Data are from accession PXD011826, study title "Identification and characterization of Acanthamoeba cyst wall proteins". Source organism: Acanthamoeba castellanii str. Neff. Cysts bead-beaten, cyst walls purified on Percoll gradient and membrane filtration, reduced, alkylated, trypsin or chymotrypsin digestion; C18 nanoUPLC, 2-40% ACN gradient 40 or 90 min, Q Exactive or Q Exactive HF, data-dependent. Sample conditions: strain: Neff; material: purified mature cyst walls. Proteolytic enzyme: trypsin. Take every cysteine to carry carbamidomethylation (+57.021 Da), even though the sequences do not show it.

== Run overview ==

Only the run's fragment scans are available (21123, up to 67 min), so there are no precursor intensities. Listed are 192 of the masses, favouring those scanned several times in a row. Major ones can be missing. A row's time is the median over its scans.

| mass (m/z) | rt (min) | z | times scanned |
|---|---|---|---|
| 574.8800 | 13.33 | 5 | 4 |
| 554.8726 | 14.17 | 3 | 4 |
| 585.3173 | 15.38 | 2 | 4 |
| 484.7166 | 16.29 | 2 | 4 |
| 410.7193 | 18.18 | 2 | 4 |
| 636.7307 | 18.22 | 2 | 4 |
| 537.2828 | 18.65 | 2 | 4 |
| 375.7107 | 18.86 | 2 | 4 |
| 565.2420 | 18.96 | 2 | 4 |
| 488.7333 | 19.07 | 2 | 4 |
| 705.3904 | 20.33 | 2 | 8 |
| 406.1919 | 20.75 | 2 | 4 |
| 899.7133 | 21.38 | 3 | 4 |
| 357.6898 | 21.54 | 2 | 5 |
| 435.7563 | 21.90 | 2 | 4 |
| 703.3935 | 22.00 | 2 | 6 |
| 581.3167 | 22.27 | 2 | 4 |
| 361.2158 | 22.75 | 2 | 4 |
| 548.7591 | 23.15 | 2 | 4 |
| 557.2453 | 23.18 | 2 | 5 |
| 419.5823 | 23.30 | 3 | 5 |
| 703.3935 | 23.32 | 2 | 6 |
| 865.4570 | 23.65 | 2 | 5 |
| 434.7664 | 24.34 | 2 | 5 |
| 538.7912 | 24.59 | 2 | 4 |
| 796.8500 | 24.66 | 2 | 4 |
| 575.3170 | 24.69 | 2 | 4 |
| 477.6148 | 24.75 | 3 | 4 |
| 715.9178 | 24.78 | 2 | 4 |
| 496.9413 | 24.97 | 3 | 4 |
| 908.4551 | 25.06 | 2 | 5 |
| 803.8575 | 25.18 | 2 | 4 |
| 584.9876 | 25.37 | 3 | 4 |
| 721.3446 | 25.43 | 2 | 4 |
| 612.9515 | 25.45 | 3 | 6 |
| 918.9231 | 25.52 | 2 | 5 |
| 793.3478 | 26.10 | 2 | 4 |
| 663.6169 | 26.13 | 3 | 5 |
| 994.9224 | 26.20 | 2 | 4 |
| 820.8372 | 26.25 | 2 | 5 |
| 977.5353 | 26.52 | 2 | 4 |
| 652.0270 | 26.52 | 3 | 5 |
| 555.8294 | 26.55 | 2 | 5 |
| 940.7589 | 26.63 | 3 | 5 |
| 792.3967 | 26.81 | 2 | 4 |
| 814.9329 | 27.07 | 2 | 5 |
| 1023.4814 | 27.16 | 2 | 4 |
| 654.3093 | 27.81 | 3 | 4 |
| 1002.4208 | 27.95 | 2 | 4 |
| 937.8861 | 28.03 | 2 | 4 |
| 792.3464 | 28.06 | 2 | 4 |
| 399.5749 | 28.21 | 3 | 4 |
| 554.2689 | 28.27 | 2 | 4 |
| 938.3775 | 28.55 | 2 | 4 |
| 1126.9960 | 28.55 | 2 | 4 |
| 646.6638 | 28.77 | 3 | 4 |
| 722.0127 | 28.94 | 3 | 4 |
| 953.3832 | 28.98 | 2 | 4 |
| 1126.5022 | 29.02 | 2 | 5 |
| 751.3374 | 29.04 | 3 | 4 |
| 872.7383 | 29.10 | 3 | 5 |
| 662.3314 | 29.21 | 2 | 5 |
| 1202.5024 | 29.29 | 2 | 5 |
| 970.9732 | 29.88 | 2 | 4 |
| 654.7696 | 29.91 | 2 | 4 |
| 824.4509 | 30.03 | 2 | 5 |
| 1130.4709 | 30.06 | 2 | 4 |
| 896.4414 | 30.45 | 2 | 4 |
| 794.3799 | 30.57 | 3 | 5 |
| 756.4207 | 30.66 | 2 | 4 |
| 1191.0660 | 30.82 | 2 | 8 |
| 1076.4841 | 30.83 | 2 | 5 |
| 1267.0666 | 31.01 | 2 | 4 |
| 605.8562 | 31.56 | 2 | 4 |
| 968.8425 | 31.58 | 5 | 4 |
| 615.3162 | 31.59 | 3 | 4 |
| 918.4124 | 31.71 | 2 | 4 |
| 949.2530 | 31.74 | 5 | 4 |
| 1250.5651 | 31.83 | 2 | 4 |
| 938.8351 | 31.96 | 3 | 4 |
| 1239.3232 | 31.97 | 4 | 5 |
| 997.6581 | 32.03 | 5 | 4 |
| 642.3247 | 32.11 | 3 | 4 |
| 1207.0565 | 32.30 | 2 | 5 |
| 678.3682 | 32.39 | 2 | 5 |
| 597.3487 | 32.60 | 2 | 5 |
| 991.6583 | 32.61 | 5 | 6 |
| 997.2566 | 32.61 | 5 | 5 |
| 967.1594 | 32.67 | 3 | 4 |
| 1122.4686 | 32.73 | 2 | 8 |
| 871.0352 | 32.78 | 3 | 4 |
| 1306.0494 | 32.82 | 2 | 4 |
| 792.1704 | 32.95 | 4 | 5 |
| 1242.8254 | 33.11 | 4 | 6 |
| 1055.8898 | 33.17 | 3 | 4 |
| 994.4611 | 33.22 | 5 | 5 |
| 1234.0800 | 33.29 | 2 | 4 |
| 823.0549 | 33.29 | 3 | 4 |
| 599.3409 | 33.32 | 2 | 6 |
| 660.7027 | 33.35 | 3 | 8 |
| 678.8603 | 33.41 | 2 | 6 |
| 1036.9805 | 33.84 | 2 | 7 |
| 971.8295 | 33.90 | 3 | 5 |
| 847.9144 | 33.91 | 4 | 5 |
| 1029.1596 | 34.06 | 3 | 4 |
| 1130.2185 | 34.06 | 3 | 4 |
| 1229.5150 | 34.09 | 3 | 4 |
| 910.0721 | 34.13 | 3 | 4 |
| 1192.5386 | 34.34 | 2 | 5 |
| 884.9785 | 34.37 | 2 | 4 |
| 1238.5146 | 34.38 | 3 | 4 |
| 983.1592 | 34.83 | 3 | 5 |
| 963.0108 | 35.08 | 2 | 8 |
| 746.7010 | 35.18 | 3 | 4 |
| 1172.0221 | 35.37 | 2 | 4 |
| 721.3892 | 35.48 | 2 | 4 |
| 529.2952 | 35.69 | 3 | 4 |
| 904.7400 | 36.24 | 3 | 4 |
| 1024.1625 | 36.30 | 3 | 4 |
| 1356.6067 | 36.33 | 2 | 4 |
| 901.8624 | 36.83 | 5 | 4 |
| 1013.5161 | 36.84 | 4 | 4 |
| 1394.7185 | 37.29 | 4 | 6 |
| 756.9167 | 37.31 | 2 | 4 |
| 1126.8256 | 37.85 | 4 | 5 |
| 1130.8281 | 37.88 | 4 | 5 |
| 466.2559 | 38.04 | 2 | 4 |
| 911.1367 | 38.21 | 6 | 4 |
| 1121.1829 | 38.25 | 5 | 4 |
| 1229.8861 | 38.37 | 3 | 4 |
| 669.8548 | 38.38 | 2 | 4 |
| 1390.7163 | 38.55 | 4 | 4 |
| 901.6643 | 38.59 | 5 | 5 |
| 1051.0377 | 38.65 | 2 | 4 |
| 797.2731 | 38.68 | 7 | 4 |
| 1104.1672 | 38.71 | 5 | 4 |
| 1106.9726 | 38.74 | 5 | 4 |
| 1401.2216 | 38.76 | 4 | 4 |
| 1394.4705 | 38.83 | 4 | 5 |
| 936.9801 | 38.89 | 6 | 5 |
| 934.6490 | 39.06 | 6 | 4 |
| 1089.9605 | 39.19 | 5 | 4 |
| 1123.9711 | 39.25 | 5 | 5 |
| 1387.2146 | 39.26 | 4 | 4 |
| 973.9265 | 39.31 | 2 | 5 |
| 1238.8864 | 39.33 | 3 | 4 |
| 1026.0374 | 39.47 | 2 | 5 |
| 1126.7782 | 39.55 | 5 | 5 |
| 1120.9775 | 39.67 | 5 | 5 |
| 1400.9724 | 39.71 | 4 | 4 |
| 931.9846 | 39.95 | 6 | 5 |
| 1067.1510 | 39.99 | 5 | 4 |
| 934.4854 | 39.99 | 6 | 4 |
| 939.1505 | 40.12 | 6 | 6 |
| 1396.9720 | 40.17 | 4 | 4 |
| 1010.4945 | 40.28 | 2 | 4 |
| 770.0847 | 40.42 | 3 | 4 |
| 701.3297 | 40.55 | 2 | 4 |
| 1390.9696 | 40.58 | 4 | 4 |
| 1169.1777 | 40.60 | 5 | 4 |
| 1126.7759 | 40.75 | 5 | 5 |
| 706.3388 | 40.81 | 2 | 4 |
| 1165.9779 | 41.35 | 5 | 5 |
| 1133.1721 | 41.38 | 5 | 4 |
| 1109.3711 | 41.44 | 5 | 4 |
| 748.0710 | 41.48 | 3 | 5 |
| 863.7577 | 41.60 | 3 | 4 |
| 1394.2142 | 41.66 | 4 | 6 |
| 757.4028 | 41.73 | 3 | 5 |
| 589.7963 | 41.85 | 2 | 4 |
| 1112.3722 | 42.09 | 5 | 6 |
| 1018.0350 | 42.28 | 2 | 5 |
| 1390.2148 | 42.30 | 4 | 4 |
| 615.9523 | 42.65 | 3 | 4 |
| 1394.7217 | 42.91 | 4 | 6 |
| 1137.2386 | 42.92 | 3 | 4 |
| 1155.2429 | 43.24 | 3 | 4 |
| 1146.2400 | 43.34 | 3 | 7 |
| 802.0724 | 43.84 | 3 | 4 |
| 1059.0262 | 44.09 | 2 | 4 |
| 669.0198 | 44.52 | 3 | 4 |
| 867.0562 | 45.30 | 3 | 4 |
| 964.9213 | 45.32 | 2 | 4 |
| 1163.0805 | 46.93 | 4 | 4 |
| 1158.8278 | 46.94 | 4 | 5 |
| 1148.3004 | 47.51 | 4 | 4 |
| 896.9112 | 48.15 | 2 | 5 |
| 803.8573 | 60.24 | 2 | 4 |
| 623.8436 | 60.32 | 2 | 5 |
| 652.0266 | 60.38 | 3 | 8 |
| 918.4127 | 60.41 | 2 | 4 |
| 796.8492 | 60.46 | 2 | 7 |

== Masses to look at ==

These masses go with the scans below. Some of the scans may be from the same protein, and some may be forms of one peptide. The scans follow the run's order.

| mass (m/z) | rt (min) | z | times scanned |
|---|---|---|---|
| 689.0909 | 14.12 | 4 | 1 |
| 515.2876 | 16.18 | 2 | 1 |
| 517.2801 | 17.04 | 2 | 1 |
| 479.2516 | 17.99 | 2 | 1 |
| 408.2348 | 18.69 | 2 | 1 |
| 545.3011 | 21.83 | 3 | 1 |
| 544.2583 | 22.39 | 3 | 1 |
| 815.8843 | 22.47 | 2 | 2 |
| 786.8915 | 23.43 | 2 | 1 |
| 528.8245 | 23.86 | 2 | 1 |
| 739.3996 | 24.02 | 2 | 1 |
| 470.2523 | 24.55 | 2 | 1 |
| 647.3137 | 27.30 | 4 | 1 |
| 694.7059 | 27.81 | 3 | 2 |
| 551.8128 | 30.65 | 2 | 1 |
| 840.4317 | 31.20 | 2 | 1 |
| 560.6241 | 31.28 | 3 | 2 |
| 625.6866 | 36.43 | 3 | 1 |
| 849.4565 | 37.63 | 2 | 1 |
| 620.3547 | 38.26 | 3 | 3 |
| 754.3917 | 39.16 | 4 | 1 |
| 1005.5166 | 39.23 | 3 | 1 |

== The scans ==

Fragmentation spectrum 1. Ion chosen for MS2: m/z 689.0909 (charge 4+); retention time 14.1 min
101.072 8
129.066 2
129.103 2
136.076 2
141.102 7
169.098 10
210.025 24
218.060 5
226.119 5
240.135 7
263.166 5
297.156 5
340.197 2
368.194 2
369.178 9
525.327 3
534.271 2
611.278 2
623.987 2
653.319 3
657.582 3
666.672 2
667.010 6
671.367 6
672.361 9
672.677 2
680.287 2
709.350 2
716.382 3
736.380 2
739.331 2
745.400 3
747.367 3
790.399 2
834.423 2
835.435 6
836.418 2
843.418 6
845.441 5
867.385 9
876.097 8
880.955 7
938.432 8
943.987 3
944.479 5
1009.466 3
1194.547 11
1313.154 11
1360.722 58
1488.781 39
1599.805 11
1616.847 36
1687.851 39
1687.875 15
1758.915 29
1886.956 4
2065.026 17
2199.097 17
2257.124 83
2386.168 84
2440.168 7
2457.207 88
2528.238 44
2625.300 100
Ion assignments:
525.327	y4
263.166	y4^2+
1360.722	y13
716.382	y14^2+
1488.781	y15
1616.847	y16
1687.875	y17
1758.915	y18
1886.956	y19
943.987	y19^2+
2257.124	y23
2386.168	y24
2457.207	y25
2528.238	y26
843.418	y26^3+
2625.300	y27
1313.154	y27^2+
129.066	b2
226.119	b3
297.156	b4
368.194	b5
611.278	b8
739.331	b9
736.380	y15-17^2+
1599.805	y16-17
835.435	y17-18^2+
2440.168	y25-17
101.072	a2
340.197	a5
141.102	int(AP-28)
169.098	int(AP)
240.135	int(APA)
369.178	int(PAAE)
Proposed peptide: GAPAAEGGQQQAAQGAPGGQRPAGDRPPR
P(correct): 0.90

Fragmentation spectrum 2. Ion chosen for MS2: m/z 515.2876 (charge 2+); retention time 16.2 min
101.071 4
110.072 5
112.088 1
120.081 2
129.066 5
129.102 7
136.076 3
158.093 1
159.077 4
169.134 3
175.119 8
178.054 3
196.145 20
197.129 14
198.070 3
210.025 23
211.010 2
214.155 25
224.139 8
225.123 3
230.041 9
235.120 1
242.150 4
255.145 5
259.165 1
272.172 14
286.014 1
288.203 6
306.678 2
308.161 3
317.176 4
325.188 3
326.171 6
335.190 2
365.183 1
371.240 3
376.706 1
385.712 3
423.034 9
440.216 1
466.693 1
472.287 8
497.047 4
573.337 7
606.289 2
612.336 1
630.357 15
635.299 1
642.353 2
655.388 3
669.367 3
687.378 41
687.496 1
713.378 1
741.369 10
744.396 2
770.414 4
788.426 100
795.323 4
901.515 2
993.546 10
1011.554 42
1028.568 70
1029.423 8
Ion assignments:
175.119	y1
272.172	y2
371.240	y3
472.287	y4
573.337	y5
630.357	y6
687.378	y7
788.426	y8
901.515	y9
242.150	b2
158.093	y1-17
255.145	y2-17
306.678	y6-18^2+
669.367	y7-18
335.190	y7-18^2+
770.414	y8-18
385.712	y8-18^2+
224.139	b2-18
225.123	b2-17
325.188	b3-18
326.171	b3-17
440.216	b5-17
101.071	a1
214.155	a2
159.077	int(TG)
169.134	int(VP-28)
197.129	int(VP)
112.088	imm R-17
Proposed peptide: QITGGTTVPR
P(correct): 0.99

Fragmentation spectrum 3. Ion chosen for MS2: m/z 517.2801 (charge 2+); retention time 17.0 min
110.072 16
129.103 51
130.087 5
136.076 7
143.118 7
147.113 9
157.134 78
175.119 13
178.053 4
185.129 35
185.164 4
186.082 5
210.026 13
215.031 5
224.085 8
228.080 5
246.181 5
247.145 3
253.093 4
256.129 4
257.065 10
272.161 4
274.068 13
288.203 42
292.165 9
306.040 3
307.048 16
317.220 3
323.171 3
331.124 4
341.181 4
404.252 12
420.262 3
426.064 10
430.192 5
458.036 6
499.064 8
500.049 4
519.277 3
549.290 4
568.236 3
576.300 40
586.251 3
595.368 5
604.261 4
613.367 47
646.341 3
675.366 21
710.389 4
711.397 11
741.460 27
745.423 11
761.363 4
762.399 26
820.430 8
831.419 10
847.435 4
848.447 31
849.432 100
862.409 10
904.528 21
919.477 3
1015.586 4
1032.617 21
Ion assignments:
147.113	y1
246.181	y2
317.220	y3
404.252	y4
519.277	y5
576.300	y6
675.366	y7
762.399	y8
849.432	y9
185.129	b2
272.161	b3
129.103	y1-18
130.087	y1-17
831.419	y9-18
341.181	b4-18
157.134	a2
331.124	int(GDSA)
Proposed peptide: ALSSVGDSAVK
P(correct): 0.99

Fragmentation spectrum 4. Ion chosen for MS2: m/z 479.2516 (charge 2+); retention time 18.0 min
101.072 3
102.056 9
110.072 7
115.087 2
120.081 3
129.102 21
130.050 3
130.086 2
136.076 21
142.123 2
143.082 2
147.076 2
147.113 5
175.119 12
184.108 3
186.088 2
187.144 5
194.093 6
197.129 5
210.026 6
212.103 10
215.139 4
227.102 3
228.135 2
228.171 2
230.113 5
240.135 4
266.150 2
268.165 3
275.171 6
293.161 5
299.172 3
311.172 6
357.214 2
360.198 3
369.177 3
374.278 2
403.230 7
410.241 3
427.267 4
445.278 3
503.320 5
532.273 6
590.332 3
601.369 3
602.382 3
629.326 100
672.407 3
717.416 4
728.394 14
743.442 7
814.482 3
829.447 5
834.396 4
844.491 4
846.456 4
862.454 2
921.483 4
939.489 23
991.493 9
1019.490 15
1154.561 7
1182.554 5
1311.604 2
Ion assignments:
175.119	y1
403.230	y3
532.273	y4
629.326	y5
728.394	y6
829.447	y7
230.113	b2
212.103	b2-18
311.172	b3-18
101.072	a1
102.056	imm E
Proposed peptide: QTVPEIDR
P(correct): 0.99

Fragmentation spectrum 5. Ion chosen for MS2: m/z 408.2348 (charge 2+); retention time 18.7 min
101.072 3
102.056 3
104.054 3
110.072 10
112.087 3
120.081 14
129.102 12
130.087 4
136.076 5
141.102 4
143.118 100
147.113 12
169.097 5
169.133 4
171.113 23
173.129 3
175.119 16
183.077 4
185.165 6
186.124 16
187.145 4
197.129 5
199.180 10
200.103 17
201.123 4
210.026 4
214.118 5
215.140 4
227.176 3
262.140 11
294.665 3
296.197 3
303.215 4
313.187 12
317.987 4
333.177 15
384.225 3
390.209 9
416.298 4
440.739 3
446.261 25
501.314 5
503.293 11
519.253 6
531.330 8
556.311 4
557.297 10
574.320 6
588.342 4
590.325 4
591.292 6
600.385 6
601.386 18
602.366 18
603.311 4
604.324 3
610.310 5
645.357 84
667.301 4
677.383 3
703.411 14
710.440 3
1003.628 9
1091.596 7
Ion assignments:
147.113	y1
262.140	y2
333.177	y3
446.261	y4
574.320	y5
645.357	y6
171.113	b2
129.102	y1-18
130.087	y1-17
556.311	y5-18
557.297	y5-17
143.118	a2
200.103	int(AQ)
313.187	int(IAQ)
384.225	int(AQLA)
101.072	imm Q
Proposed peptide: GIAQLADK
P(correct): 0.99

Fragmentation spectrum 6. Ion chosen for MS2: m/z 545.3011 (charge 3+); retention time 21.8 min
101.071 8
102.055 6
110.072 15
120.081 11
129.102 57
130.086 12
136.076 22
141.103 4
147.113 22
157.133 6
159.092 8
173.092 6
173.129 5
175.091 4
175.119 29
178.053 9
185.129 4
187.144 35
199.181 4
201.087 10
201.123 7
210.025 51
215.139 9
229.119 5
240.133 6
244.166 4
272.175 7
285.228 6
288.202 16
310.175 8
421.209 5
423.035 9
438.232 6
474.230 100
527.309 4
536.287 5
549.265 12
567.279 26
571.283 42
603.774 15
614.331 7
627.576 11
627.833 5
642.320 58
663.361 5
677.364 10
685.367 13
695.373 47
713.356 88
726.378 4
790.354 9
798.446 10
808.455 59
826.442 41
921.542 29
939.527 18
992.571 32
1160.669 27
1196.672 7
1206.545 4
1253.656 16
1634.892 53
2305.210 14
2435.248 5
Ion assignments:
147.113	y1
310.175	y2
438.232	y3
567.279	y4
695.373	y5
808.455	y6
921.542	y7
992.571	y8
1160.669	y10
474.230	b4
571.283	b5
642.320	b6
713.356	b7
826.442	b8
939.527	b9
1196.672	b11
129.102	y1-18
130.086	y1-17
421.209	y3-17
549.265	y4-18
677.364	y5-18
685.367	a7
798.446	a8
157.133	int(AL-28)
185.129	int(AL)
240.133	int(PAA)
101.071	imm Q
102.055	imm E
136.076	imm Y
Proposed peptide: RTTDPAALLKEQYK
P(correct): 0.99

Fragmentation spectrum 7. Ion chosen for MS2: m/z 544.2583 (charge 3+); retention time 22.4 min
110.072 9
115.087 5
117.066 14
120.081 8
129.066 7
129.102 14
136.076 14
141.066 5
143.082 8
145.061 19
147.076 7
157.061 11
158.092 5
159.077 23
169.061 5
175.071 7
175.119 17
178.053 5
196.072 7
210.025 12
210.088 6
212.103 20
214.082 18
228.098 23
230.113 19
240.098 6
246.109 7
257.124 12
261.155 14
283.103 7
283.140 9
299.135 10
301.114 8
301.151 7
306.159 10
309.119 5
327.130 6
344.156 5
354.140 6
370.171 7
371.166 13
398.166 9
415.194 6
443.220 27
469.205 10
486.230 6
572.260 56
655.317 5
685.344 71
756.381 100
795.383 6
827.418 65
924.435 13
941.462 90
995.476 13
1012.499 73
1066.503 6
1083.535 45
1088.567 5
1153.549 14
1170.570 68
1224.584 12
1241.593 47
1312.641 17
Ion assignments:
175.119	y1
306.159	y2
443.220	y3
572.260	y4
685.344	y5
756.381	y6
827.418	y7
941.462	y8
1012.499	y9
1083.535	y10
1170.570	y11
1241.593	y12
1312.641	y13
145.061	b2
158.092	y1-17
924.435	y8-17
995.476	y9-17
1066.503	y10-17
1153.549	y11-17
1224.584	y12-17
214.082	b3-18
301.114	b4-18
117.066	a2
115.087	int(AA-28)
141.066	int(SA-18)
143.082	int(AA)
147.076	int(SS-28)
157.061	int(SS-18)
159.077	int(SA)
175.071	int(SS)
212.103	int(SAA-18)
228.098	int(SSA-18)
230.113	int(SAA)
246.109	int(SSA)
257.124	int(AAN)
301.151	int(AASA)
344.156	int(SAAN)
110.072	imm H
Proposed peptide: GSSSAASAANAAIEHMR
P(correct): 0.99

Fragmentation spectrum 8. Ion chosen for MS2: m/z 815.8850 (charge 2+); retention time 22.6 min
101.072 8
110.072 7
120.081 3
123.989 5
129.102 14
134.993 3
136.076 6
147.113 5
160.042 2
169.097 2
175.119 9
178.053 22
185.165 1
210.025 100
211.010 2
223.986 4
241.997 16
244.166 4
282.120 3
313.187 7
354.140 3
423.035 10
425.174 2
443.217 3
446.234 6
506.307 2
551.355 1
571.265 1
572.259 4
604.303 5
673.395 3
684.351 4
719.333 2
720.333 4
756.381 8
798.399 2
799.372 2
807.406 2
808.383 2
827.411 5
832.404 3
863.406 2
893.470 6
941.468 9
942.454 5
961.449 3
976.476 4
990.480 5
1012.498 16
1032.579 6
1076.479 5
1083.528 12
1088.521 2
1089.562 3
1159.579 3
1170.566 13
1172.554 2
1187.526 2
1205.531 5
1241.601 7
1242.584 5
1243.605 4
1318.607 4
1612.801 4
Same neutral mass as scan 7, in a different charge state and at about the same time. The peaks in common include that scan's y4, y6, y7, y8, y9, y10, y11 and y12.
Ion assignments:
175.119	y1
443.217	y3
572.259	y4
756.381	y6
827.411	y7
941.468	y8
1012.498	y9
1083.528	y10
1170.566	y11
1241.601	y12
110.072	imm H
Proposed peptide: GSSSAASAANAAIEHMR
P(correct): 0.99

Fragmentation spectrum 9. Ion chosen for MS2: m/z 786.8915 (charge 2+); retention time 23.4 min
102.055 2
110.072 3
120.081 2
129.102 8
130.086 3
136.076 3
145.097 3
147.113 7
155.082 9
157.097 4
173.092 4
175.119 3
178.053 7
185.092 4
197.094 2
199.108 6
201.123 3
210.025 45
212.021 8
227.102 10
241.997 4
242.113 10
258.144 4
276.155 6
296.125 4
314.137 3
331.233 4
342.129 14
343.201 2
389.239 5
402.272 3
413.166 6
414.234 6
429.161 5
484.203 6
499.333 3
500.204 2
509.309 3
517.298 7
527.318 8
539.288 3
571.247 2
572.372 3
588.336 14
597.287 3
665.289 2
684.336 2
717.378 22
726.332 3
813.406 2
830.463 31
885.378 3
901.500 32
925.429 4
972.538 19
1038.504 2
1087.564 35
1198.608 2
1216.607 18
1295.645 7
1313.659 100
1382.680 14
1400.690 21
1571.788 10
Ion assignments:
147.113	y1
276.155	y2
389.239	y3
517.298	y4
588.336	y5
717.378	y6
830.463	y7
901.500	y8
972.538	y9
1087.564	y10
1216.607	y11
1313.659	y12
1400.690	y13
173.092	b2
129.102	y1-18
130.086	y1-17
258.144	y2-18
1295.645	y12-18
1382.680	y13-18
155.082	b2-18
242.113	b3-18
145.097	a2
157.097	int(SP-28)
185.092	int(SP)
199.108	int(PE-28)
227.102	int(PE)
296.125	int(SPE-18)
314.137	int(SPE)
342.129	int(PED)
413.166	int(PEDA)
429.161	int(SPED)
484.203	int(PEDAA)
597.287	int(PEDAAL)
102.055	imm E
Proposed peptide: ATSPEDAALEAQIEK
P(correct): 0.99

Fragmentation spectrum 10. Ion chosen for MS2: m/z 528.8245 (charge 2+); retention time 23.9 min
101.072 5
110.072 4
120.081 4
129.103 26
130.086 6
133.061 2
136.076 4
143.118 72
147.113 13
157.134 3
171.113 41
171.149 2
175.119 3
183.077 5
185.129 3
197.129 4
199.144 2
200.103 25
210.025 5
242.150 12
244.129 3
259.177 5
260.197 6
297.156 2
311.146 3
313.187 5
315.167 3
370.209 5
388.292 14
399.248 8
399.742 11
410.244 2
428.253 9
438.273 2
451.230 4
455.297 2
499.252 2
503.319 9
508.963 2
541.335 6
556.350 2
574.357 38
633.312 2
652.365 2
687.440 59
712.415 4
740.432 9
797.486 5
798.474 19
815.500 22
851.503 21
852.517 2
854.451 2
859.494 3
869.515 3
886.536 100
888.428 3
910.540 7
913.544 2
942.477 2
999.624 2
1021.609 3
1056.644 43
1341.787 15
Relative to scan 5, this peptide measures about 241.18 Da heavier. The peaks in common include scan 5's b2 and y1. Shifted by that mass: that scan's y2 to 503.319 (y4 here), y3 to 574.357 (y5 here), y4 to 687.440 (y6 here), y5 to 815.500 (y7 here), y6 to 886.536 (y8 here).
Ion assignments:
147.113	y1
260.197	y2
388.292	y3
503.319	y4
574.357	y5
687.440	y6
815.500	y7
886.536	y8
999.624	y9
171.113	b2
242.150	b3
370.209	b4
910.540	b9
129.103	y1-18
130.086	y1-17
556.350	y5-18
797.486	y7-18
798.474	y7-17
399.248	y7-18^2+
399.742	y7-17^2+
869.515	y8-17
143.118	a2
1056.644	p
157.134	int(IA-28)
185.129	int(IA)
200.103	int(AQ)
244.129	int(DK)
313.187	int(IAQ)
315.167	int(ADK)
428.253	int(LADK)
101.072	imm Q
Proposed peptide: GIAQLADKLK
P(correct): 0.99

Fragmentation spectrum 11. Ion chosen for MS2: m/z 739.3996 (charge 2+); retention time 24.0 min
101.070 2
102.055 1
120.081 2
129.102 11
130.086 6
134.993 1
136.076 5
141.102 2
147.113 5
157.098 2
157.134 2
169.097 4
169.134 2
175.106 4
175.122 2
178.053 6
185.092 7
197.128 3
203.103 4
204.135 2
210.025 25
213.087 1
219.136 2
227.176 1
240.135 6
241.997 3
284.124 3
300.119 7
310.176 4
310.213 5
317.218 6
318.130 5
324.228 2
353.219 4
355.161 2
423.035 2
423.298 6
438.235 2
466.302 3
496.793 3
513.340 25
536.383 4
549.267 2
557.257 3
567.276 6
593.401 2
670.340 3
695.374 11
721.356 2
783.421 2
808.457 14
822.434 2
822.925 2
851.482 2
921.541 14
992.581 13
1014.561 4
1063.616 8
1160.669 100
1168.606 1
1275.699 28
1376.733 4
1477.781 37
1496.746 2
Compared with scan 6, the neutral mass is about 156.10 Da lighter. Shared peaks include that scan's y2, y3, y4, y5, y6, y7, y8 and y10. Moved by the same mass: that scan's b4 to 318.130 (b3 here), b7 to 557.257 (b6 here), b8 to 670.340 (b7 here), b9 to 783.421 (b8 here).
Ion assignments:
147.113	y1
310.176	y2
438.235	y3
567.276	y4
695.374	y5
808.457	y6
921.541	y7
992.581	y8
496.793	y8^2+
1063.616	y9
1160.669	y10
1275.699	y11
1376.733	y12
203.103	b2
318.130	b3
557.257	b6
670.340	b7
783.421	b8
129.102	y1-18
130.086	y1-17
549.267	y4-18
185.092	b2-18
300.119	b3-18
175.106	a2
141.102	int(PA-28)
169.097	int(PA)
213.087	int(DP)
227.176	int(LL)
240.135	int(PAA)
284.124	int(DPA)
353.219	int(PAAL)
355.161	int(DPAA)
466.302	int(PAALL)
101.070	imm Q
102.055	imm E
136.076	imm Y
Proposed peptide: TTDPAALLKEQYK
P(correct): 0.99

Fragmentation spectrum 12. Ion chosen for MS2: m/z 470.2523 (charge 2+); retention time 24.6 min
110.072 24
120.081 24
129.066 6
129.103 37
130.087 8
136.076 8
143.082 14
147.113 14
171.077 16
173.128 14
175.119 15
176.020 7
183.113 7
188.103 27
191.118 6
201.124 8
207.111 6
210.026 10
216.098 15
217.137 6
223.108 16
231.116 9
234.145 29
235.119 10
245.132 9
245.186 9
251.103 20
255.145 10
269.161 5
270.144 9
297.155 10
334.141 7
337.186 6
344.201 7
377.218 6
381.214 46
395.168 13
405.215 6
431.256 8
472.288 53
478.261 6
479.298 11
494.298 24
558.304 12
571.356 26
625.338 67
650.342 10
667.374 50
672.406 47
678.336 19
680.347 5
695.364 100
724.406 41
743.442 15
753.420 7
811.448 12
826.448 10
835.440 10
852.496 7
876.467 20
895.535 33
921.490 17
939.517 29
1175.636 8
Ion assignments:
147.113	y1
234.145	y2
381.214	y3
494.298	y4
625.338	y5
724.406	y6
216.098	b2
129.103	y1-18
130.087	y1-17
297.155	b3-18
188.103	a2
344.201	int(VMI)
120.081	imm F
Proposed peptide: NTVMIFSK
P(correct): 0.99

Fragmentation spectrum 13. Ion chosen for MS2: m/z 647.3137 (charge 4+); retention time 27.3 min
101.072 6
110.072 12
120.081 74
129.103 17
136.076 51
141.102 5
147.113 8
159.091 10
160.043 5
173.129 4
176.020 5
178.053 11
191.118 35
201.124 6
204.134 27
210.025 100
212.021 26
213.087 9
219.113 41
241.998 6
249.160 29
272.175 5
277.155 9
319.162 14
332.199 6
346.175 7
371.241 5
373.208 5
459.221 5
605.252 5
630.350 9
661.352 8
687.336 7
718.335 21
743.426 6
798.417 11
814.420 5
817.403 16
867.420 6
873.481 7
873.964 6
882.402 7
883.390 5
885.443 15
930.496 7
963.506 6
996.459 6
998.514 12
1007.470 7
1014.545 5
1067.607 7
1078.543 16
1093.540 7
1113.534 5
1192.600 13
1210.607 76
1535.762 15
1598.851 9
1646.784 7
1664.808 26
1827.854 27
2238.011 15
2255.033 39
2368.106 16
Ion assignments:
147.113	y1
204.134	y2
319.162	y3
661.352	y6
798.417	y7
885.443	y8
998.514	y9
1113.534	y10
1210.607	y11
687.336	y12^2+
2255.033	y20
2368.106	y21
219.113	b2
332.199	b3
129.103	y1-18
867.420	y8-18
1192.600	y11-18
2238.011	y20-17
191.118	a2
173.129	int(IS-28)
201.124	int(IS)
213.087	int(PD)
101.072	imm Q
110.072	imm H
120.081	imm F
136.076	imm Y
159.091	imm W
Proposed peptide: FAIWGNHSATQYPDISHTQIN(+0.98)GK
P(correct): 0.99

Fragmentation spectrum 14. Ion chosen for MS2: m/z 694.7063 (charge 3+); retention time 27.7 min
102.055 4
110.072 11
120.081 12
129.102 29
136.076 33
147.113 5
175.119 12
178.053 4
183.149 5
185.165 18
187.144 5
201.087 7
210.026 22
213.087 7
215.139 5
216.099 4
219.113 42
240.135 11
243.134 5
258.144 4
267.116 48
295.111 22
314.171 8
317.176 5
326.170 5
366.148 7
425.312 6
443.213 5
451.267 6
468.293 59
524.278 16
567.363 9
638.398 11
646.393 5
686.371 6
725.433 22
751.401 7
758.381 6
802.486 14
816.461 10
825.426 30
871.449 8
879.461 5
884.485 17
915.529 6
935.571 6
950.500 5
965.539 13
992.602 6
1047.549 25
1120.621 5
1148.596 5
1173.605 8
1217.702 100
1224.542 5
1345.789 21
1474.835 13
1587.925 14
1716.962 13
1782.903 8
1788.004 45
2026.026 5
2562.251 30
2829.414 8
Ion assignments:
175.119	y1
468.293	y4
567.363	y5
638.398	y6
725.433	y7
935.571	y9
1217.702	y13
1345.789	y14
1474.835	y15
1587.925	y16
1716.962	y17
1788.004	y18
295.111	b2
366.148	b3
758.381	b15^2+
451.267	y4-17
267.116	a2
201.087	int(AE)
215.139	int(EL-28)
240.135	int(EK-18)
243.134	int(EL)
258.144	int(EK)
314.171	int(AEL)
443.213	int(AELE)
102.055	imm E
136.076	imm Y
Proposed peptide: YMAELEKPGAGPLSAVPPVR
P(correct): 0.99
Likely also present: VLSGDYLDKHNLMGQHYGVISAISR, 4+, precursor 694.11. Ions: y6 646.393, y9 965.539, y16 1782.903, y18 2026.026

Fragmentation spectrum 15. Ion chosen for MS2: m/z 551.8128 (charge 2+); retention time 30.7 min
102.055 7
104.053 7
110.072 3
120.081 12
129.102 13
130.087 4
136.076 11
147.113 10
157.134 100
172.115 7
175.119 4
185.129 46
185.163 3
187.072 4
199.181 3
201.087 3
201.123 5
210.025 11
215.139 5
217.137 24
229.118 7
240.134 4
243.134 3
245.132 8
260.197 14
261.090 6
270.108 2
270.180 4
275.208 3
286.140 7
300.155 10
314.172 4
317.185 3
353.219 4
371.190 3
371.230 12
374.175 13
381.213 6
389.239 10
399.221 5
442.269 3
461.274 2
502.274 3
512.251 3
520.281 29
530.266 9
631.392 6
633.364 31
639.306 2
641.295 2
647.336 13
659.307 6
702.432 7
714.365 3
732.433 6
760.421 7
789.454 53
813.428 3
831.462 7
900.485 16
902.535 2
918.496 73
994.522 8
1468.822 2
Ion assignments:
147.113	y1
260.197	y2
389.239	y3
520.281	y4
633.364	y5
317.185	y5^2+
732.433	y6
789.454	y7
918.496	y8
185.129	b2
314.172	b3
371.190	b4
129.102	y1-18
130.087	y1-17
371.230	y3-18
502.274	y4-18
900.485	y8-18
157.134	a2
187.072	int(EG)
215.139	int(LE-28)
217.137	int(IM-28)
243.134	int(LE)
245.132	int(IM)
261.090	int(ME)
270.180	int(GVI)
286.140	int(EGV)
300.155	int(LEG)
374.175	int(IME)
399.221	int(LEGV)
102.055	imm E
104.053	imm M
Proposed peptide: ALEGVIMELK
P(correct): 0.99

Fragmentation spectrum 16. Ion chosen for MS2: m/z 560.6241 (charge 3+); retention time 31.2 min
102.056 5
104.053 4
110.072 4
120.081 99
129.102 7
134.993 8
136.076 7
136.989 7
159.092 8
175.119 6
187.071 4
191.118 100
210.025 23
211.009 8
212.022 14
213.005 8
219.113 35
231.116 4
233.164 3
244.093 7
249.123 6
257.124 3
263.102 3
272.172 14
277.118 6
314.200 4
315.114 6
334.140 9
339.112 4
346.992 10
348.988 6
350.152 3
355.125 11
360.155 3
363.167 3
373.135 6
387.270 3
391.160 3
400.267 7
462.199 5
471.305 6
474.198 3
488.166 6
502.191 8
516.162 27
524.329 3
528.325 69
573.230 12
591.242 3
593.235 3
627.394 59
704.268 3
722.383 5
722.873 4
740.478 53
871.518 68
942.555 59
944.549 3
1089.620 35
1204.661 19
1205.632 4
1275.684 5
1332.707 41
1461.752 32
Ion assignments:
175.119	y1
272.172	y2
400.267	y3
471.305	y4
528.325	y5
627.394	y6
314.200	y6^2+
740.478	y7
871.518	y8
942.555	y9
1089.620	y10
1204.661	y11
1275.684	y12
1332.707	y13
1461.752	y14
219.113	b2
591.242	b6
722.873	y14-17^2+
573.230	b6-18
191.118	a2
187.071	int(EG)
244.093	int(GAD)
249.123	int(FE-28)
263.102	int(DF)
277.118	int(FE)
334.140	int(FEG)
350.152	int(FAM)
373.135	int(EGAD)
391.160	int(GADF)
102.056	imm E
104.053	imm M
120.081	imm F
Proposed peptide: AFEGADFAMLVGAKPR
P(correct): 0.99

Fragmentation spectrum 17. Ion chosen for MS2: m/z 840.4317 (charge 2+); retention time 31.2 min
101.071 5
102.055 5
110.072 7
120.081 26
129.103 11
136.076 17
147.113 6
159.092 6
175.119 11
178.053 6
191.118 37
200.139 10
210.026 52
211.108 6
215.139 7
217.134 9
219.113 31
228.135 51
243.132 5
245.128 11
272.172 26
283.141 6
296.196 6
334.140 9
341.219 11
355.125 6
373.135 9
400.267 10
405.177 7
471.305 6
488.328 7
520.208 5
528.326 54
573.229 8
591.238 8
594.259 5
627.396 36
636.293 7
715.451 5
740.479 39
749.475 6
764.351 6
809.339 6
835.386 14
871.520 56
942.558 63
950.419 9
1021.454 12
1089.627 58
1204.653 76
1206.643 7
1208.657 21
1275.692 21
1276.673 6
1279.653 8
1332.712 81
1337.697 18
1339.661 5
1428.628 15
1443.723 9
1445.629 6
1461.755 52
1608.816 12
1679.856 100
The same neutral mass as scan 16, at another charge and at about the same time. Shared peaks include scan 16's y7, y8, y9, y10, y11, y12, y13 and y14.
Ion assignments:
175.119	y1
272.172	y2
400.267	y3
471.305	y4
528.326	y5
627.396	y6
740.479	y7
871.520	y8
942.558	y9
1089.627	y10
1204.653	y11
1275.692	y12
1332.712	y13
1461.755	y14
1608.816	y15
219.113	b2
405.177	b4
591.238	b6
573.229	b6-18
191.118	a2
1679.856	p
200.139	int(AK)
228.135	int(VGA)
334.140	int(FEG)
341.219	int(LVGA)
373.135	int(EGAD)
102.055	imm E
120.081	imm F
Proposed peptide: AFEGADFAMLVGAKPR
P(correct): 0.99

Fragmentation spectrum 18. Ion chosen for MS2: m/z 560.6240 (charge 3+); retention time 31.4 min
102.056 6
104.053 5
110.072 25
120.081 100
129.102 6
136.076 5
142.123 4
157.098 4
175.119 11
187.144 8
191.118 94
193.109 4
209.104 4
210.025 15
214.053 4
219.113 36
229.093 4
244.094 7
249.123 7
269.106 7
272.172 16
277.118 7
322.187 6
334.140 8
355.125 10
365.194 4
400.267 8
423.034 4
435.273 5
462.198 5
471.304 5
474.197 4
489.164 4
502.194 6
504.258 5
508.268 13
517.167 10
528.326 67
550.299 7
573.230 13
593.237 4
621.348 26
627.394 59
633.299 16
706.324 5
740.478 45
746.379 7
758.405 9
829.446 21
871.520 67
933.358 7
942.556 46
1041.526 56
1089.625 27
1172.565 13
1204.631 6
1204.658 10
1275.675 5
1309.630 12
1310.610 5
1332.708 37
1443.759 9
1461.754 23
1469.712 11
Same precursor as scan 16 and at about the same time. Recurring here: scan 16's y6, y7, y8, y9, y10, y11, y13 and y14.
Ion assignments:
175.119	y1
272.172	y2
400.267	y3
471.304	y4
528.326	y5
627.394	y6
740.478	y7
871.520	y8
942.556	y9
1089.625	y10
1204.658	y11
1332.708	y13
1461.754	y14
219.113	b2
573.230	b6-18
191.118	a2
129.102	int(VG-28)
157.098	int(VG)
244.094	int(GAD)
249.123	int(FE-28)
277.118	int(FE)
334.140	int(FEG)
102.056	imm E
104.053	imm M
120.081	imm F
Proposed peptide: AFEGADFAMLVGAKPR
P(correct): 0.99

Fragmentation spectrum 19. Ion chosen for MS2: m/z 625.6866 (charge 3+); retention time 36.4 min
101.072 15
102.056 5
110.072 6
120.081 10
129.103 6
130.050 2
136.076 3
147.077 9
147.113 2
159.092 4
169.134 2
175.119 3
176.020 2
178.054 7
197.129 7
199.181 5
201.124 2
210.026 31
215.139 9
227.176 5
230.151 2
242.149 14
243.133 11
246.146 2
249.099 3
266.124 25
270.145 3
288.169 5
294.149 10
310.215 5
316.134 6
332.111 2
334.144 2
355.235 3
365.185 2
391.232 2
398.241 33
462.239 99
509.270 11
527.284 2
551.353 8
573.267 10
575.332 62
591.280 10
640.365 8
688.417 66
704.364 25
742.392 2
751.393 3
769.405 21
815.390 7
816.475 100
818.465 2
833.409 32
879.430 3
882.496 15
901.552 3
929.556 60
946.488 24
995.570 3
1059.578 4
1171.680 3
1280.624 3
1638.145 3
Ion assignments:
147.113	y1
294.149	y2
365.185	y3
591.280	y5
704.364	y6
833.409	y7
946.488	y8
1059.578	y9
266.124	b2
462.239	b4
575.332	b5
288.169	b5^2+
688.417	b6
816.475	b7
929.556	b8
1171.680	b10
129.103	y1-18
230.151	y2-64
398.241	y4-64
527.284	y5-64
573.267	y5-18
640.365	y6-64
769.405	y7-64
815.390	y7-18
882.496	y8-64
995.570	y9-64
249.099	b2-17
169.134	int(PV-28)
197.129	int(PV)
199.181	int(IL-28)
215.139	int(LE-28)
227.176	int(IL)
242.149	int(LQ)
243.133	int(LE)
310.215	int(PVI)
316.134	int(PAM(+15.99))
355.235	int(ILQ)
551.353	int(PVILQ)
101.072	imm Q
102.056	imm E
110.072	imm H
Proposed peptide: HQPVILQLLELEPAM(+15.99)K
P(correct): 0.99

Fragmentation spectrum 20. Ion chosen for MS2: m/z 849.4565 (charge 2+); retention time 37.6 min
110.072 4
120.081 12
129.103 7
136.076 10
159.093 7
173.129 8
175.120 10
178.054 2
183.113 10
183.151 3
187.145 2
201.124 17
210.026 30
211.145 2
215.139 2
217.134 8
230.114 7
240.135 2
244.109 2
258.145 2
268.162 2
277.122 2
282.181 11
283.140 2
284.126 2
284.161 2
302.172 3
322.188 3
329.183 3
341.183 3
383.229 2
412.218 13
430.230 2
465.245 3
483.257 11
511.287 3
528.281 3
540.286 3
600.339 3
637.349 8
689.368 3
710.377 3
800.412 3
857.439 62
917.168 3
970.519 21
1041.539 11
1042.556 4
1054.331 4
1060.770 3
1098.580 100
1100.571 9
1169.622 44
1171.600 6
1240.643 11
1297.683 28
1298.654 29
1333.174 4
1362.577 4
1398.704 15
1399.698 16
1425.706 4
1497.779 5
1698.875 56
Ion assignments:
175.120	y1
322.188	y2
637.349	y5
800.412	y6
857.439	y7
970.519	y8
1041.539	y9
1098.580	y10
1169.622	y11
1240.643	y12
1297.683	y13
1398.704	y14
1497.779	y15
201.124	b2
600.339	b7
183.113	b2-18
282.181	b3-18
383.229	b4-18
511.287	b6-18
710.377	b9-18
173.129	a2
230.114	int(TGA)
240.135	int(VTG-18)
258.145	int(VTG)
284.161	int(TVT-18)
302.172	int(TVT)
329.183	int(VTGA)
120.081	imm F
136.076	imm Y
1399.698	y14 isotope
Proposed peptide: VTVTGAAGAIGYAMLFR
P(correct): 0.99

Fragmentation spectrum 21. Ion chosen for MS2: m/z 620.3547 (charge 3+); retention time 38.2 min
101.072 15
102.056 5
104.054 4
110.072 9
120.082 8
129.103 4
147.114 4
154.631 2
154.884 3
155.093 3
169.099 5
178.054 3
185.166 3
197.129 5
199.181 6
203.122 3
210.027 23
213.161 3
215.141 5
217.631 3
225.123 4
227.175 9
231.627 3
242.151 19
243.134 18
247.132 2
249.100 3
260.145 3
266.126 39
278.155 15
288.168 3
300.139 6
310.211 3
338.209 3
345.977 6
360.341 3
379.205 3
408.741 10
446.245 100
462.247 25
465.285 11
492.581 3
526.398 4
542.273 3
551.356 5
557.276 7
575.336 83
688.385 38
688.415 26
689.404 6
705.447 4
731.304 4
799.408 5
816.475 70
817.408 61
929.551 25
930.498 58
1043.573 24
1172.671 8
Against scan 19, this peptide measures about 16.00 Da lighter. The peaks in common include scan 19's b2, b4, b5, b5^2+, b6, b7, b8 and y1. Shifted by that mass: that scan's y2 to 278.155, y7 to 817.408, y8 to 930.498, y9 to 1043.573.
Ion assignments:
147.114	y1
278.155	y2
446.245	y4
817.408	y7
930.498	y8
1043.573	y9
266.126	b2
462.247	b4
231.627	b4^2+
575.336	b5
288.168	b5^2+
688.415	b6
816.475	b7
408.741	b7^2+
929.551	b8
465.285	b8^2+
129.103	y1-18
260.145	y2-18
557.276	y5-18
799.408	y7-18
249.100	b2-17
169.099	int(PA)
185.166	int(VI-28)
197.129	int(PV)
199.181	int(IL-28)
213.161	int(VI)
215.141	int(LE-28)
225.123	int(LE-18)
227.175	int(IL)
242.151	int(LQ)
243.134	int(LE)
300.139	int(PAM)
310.211	int(PVI)
551.356	int(PVILQ)
101.072	imm Q
102.056	imm E
104.054	imm M
110.072	imm H
Proposed peptide: HQPVILQLLELEPAMK
P(correct): 0.99

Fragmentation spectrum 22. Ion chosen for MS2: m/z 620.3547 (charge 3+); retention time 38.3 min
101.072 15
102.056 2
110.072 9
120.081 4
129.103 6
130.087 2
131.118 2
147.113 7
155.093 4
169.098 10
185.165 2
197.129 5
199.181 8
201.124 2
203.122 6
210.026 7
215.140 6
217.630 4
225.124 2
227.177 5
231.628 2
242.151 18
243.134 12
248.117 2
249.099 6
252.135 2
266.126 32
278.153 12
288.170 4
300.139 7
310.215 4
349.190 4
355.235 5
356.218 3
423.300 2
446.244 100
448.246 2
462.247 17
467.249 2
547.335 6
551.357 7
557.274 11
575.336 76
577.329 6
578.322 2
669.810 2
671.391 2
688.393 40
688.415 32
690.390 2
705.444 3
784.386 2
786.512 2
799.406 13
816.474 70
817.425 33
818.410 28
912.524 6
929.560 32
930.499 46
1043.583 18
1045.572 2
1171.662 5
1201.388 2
The same precursor as scan 21 and at about the same time. The peaks in common include that scan's b6, b7, b8, y1, y2, y4, y8 and y9.
Ion assignments:
147.113	y1
278.153	y2
349.190	y3
446.244	y4
930.499	y8
1043.583	y9
266.126	b2
462.247	b4
231.628	b4^2+
575.336	b5
288.170	b5^2+
688.415	b6
816.474	b7
929.560	b8
129.103	y1-18
130.087	y1-17
557.274	y5-18
799.406	y7-18
248.117	b2-18
249.099	b2-17
671.391	b6-17
912.524	b8-17
547.335	a5
169.098	int(PA)
197.129	int(PV)
199.181	int(IL-28)
215.140	int(LE-28)
225.124	int(LE-18)
227.177	int(IL)
242.151	int(LQ)
243.134	int(LE)
300.139	int(PAM)
310.215	int(PVI)
355.235	int(ILQ)
356.218	int(LLE)
423.300	int(PVIL)
551.357	int(PVILQ)
101.072	imm Q
102.056	imm E
110.072	imm H
Proposed peptide: HQPVILQLLELEPAMK
P(correct): 0.99

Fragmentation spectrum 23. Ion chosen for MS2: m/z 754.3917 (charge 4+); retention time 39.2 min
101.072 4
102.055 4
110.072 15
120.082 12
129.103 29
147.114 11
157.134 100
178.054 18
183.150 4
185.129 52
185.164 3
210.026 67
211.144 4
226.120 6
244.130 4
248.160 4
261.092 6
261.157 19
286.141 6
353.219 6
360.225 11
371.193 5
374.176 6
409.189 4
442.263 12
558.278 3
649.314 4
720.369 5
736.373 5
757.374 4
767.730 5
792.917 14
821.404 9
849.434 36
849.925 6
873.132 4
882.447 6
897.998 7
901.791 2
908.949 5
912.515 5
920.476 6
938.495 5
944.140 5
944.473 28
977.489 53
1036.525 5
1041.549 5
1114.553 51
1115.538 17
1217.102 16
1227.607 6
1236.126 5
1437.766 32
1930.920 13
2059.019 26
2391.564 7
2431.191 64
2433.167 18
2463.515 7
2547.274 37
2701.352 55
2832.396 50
Against scan 15, the neutral mass is about 1911.93 Da heavier. The peaks in common include scan 15's b2, b4 and y1. Shifted by that mass: that scan's y7 to 2701.352 (y25 here).
Ion assignments:
147.114	y1
261.157	y2
360.225	y3
649.314	y6
821.404	y8
920.476	y9
977.489	y10
1114.553	y11
1437.766	y14
792.917	y15^2+
1930.920	y18
2059.019	y19
767.730	y21^3+
2701.352	y25
944.140	y26^3+
185.129	b2
371.193	b4
129.103	y1-18
244.130	y2-17
938.495	b9-18
157.134	a2
183.150	int(PL-28)
211.144	int(PL)
261.092	int(ME)
286.141	int(EGV)
374.176	int(IME)
102.055	imm E
110.072	imm H
120.082	imm F
Proposed peptide: ALEGVIMELKDCAFPLLHGVTASSDVNK
P(correct): 0.99

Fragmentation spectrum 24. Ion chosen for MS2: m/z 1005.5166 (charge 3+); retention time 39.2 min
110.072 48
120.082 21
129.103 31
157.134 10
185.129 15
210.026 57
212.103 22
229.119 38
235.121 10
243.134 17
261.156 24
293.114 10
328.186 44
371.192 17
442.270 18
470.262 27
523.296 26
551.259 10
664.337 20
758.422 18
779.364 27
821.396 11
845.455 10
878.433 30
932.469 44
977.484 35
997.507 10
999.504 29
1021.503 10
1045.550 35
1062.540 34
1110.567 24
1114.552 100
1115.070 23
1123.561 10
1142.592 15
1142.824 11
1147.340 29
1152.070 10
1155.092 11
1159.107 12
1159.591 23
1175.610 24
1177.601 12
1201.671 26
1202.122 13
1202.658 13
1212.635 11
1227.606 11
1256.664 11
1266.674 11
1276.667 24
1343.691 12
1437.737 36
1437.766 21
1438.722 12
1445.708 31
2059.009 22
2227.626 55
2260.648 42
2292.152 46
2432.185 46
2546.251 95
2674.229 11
The same neutral mass as scan 23, at another charge and at about the same time. Recurring here: that scan's b2, b4, y2, y8, y10, y11, y14 and y19.
Ion assignments:
261.156	y2
821.396	y8
977.484	y10
1114.552	y11
1437.766	y14
2059.009	y19
2432.185	y22
185.129	b2
371.192	b4
470.262	b5
129.103	y1-18
1021.503	y19-17^2+
157.134	a2
999.504	p-18^3+
110.072	imm H
120.082	imm F
Proposed peptide: ALEGVIMELKDCAFPLLHGVTASSDVNK
P(correct): 0.90

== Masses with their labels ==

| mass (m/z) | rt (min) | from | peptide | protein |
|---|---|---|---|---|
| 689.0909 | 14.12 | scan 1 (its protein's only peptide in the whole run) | GAPAAEGGQQQAAQGAPGGQRPAGDRPPR | Uncharacterized protein (L8HHP1) (rests on one peptide) |
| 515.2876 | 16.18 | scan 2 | QITGGTTVPR | Glutaredoxin, putative (L8GXM1) |
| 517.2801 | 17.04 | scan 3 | ALSSVGDSAVK | malate dehydrogenase (L8HFT9) |
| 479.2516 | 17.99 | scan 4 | QTVPEIDR | malate dehydrogenase (L8HFT9) |
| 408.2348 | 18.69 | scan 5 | GIAQLADK | malate dehydrogenase (L8HFT9) |
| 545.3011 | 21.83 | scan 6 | RTTDPAALLKEQYK | malate dehydrogenase (L8HFT9) |
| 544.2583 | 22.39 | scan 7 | GSSSAASAANAAIEHMR | malate dehydrogenase (L8HFT9) |
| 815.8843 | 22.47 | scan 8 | GSSSAASAANAAIEHMR | malate dehydrogenase (L8HFT9) |
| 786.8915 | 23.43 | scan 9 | ATSPEDAALEAQIEK | malate dehydrogenase (L8HFT9) |
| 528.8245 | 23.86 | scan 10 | GIAQLADKLK | malate dehydrogenase (L8HFT9) |
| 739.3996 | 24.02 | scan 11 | TTDPAALLKEQYK | malate dehydrogenase (L8HFT9) |
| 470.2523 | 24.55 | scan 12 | NTVMIFSK | Glutaredoxin, putative (L8GXM1) |
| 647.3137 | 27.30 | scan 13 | FAIWGNHSATQYPDISHTQIN(+0.98)GK | malate dehydrogenase (L8HFT9) |
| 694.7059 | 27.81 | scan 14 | YMAELEKPGAGPLSAVPPVR | malate dehydrogenase (L8HFT9) |
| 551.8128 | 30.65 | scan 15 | ALEGVIMELK | malate dehydrogenase (L8HFT9) |
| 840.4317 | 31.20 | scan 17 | AFEGADFAMLVGAKPR | malate dehydrogenase (L8HFT9) |
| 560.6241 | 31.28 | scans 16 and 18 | AFEGADFAMLVGAKPR | malate dehydrogenase (L8HFT9) |
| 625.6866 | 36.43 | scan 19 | HQPVILQLLELEPAM(+15.99)K | malate dehydrogenase (L8HFT9) |
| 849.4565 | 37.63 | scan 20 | VTVTGAAGAIGYAMLFR | malate dehydrogenase (L8HFT9) |
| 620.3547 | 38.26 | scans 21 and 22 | HQPVILQLLELEPAMK | malate dehydrogenase (L8HFT9) |
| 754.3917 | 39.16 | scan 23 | ALEGVIMELKDCAFPLLHGVTASSDVNK | malate dehydrogenase (L8HFT9) |
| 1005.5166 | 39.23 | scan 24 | ALEGVIMELKDCAFPLLHGVTASSDVNK | malate dehydrogenase (L8HFT9) |

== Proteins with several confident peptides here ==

- Scans 2 and 12: 2 peptides of Glutaredoxin, putative (ACA1_065240, L8GXM1). These scans cover residues 11-18 and 58-67 of its 103 residues.
- Scans 3, 4, 5, 6, 7, 8, 9, 10, 11, 13, 14, 15, 16, 17, 18, 19, 20, 21, 22, 23 and 24: 15 peptides of malate dehydrogenase (ACA1_152960, L8HFT9). These scans cover residues 34-48, 74-129, 139-198, 232-241, 250-272, 303-319 and 399-412 of its 416 residues.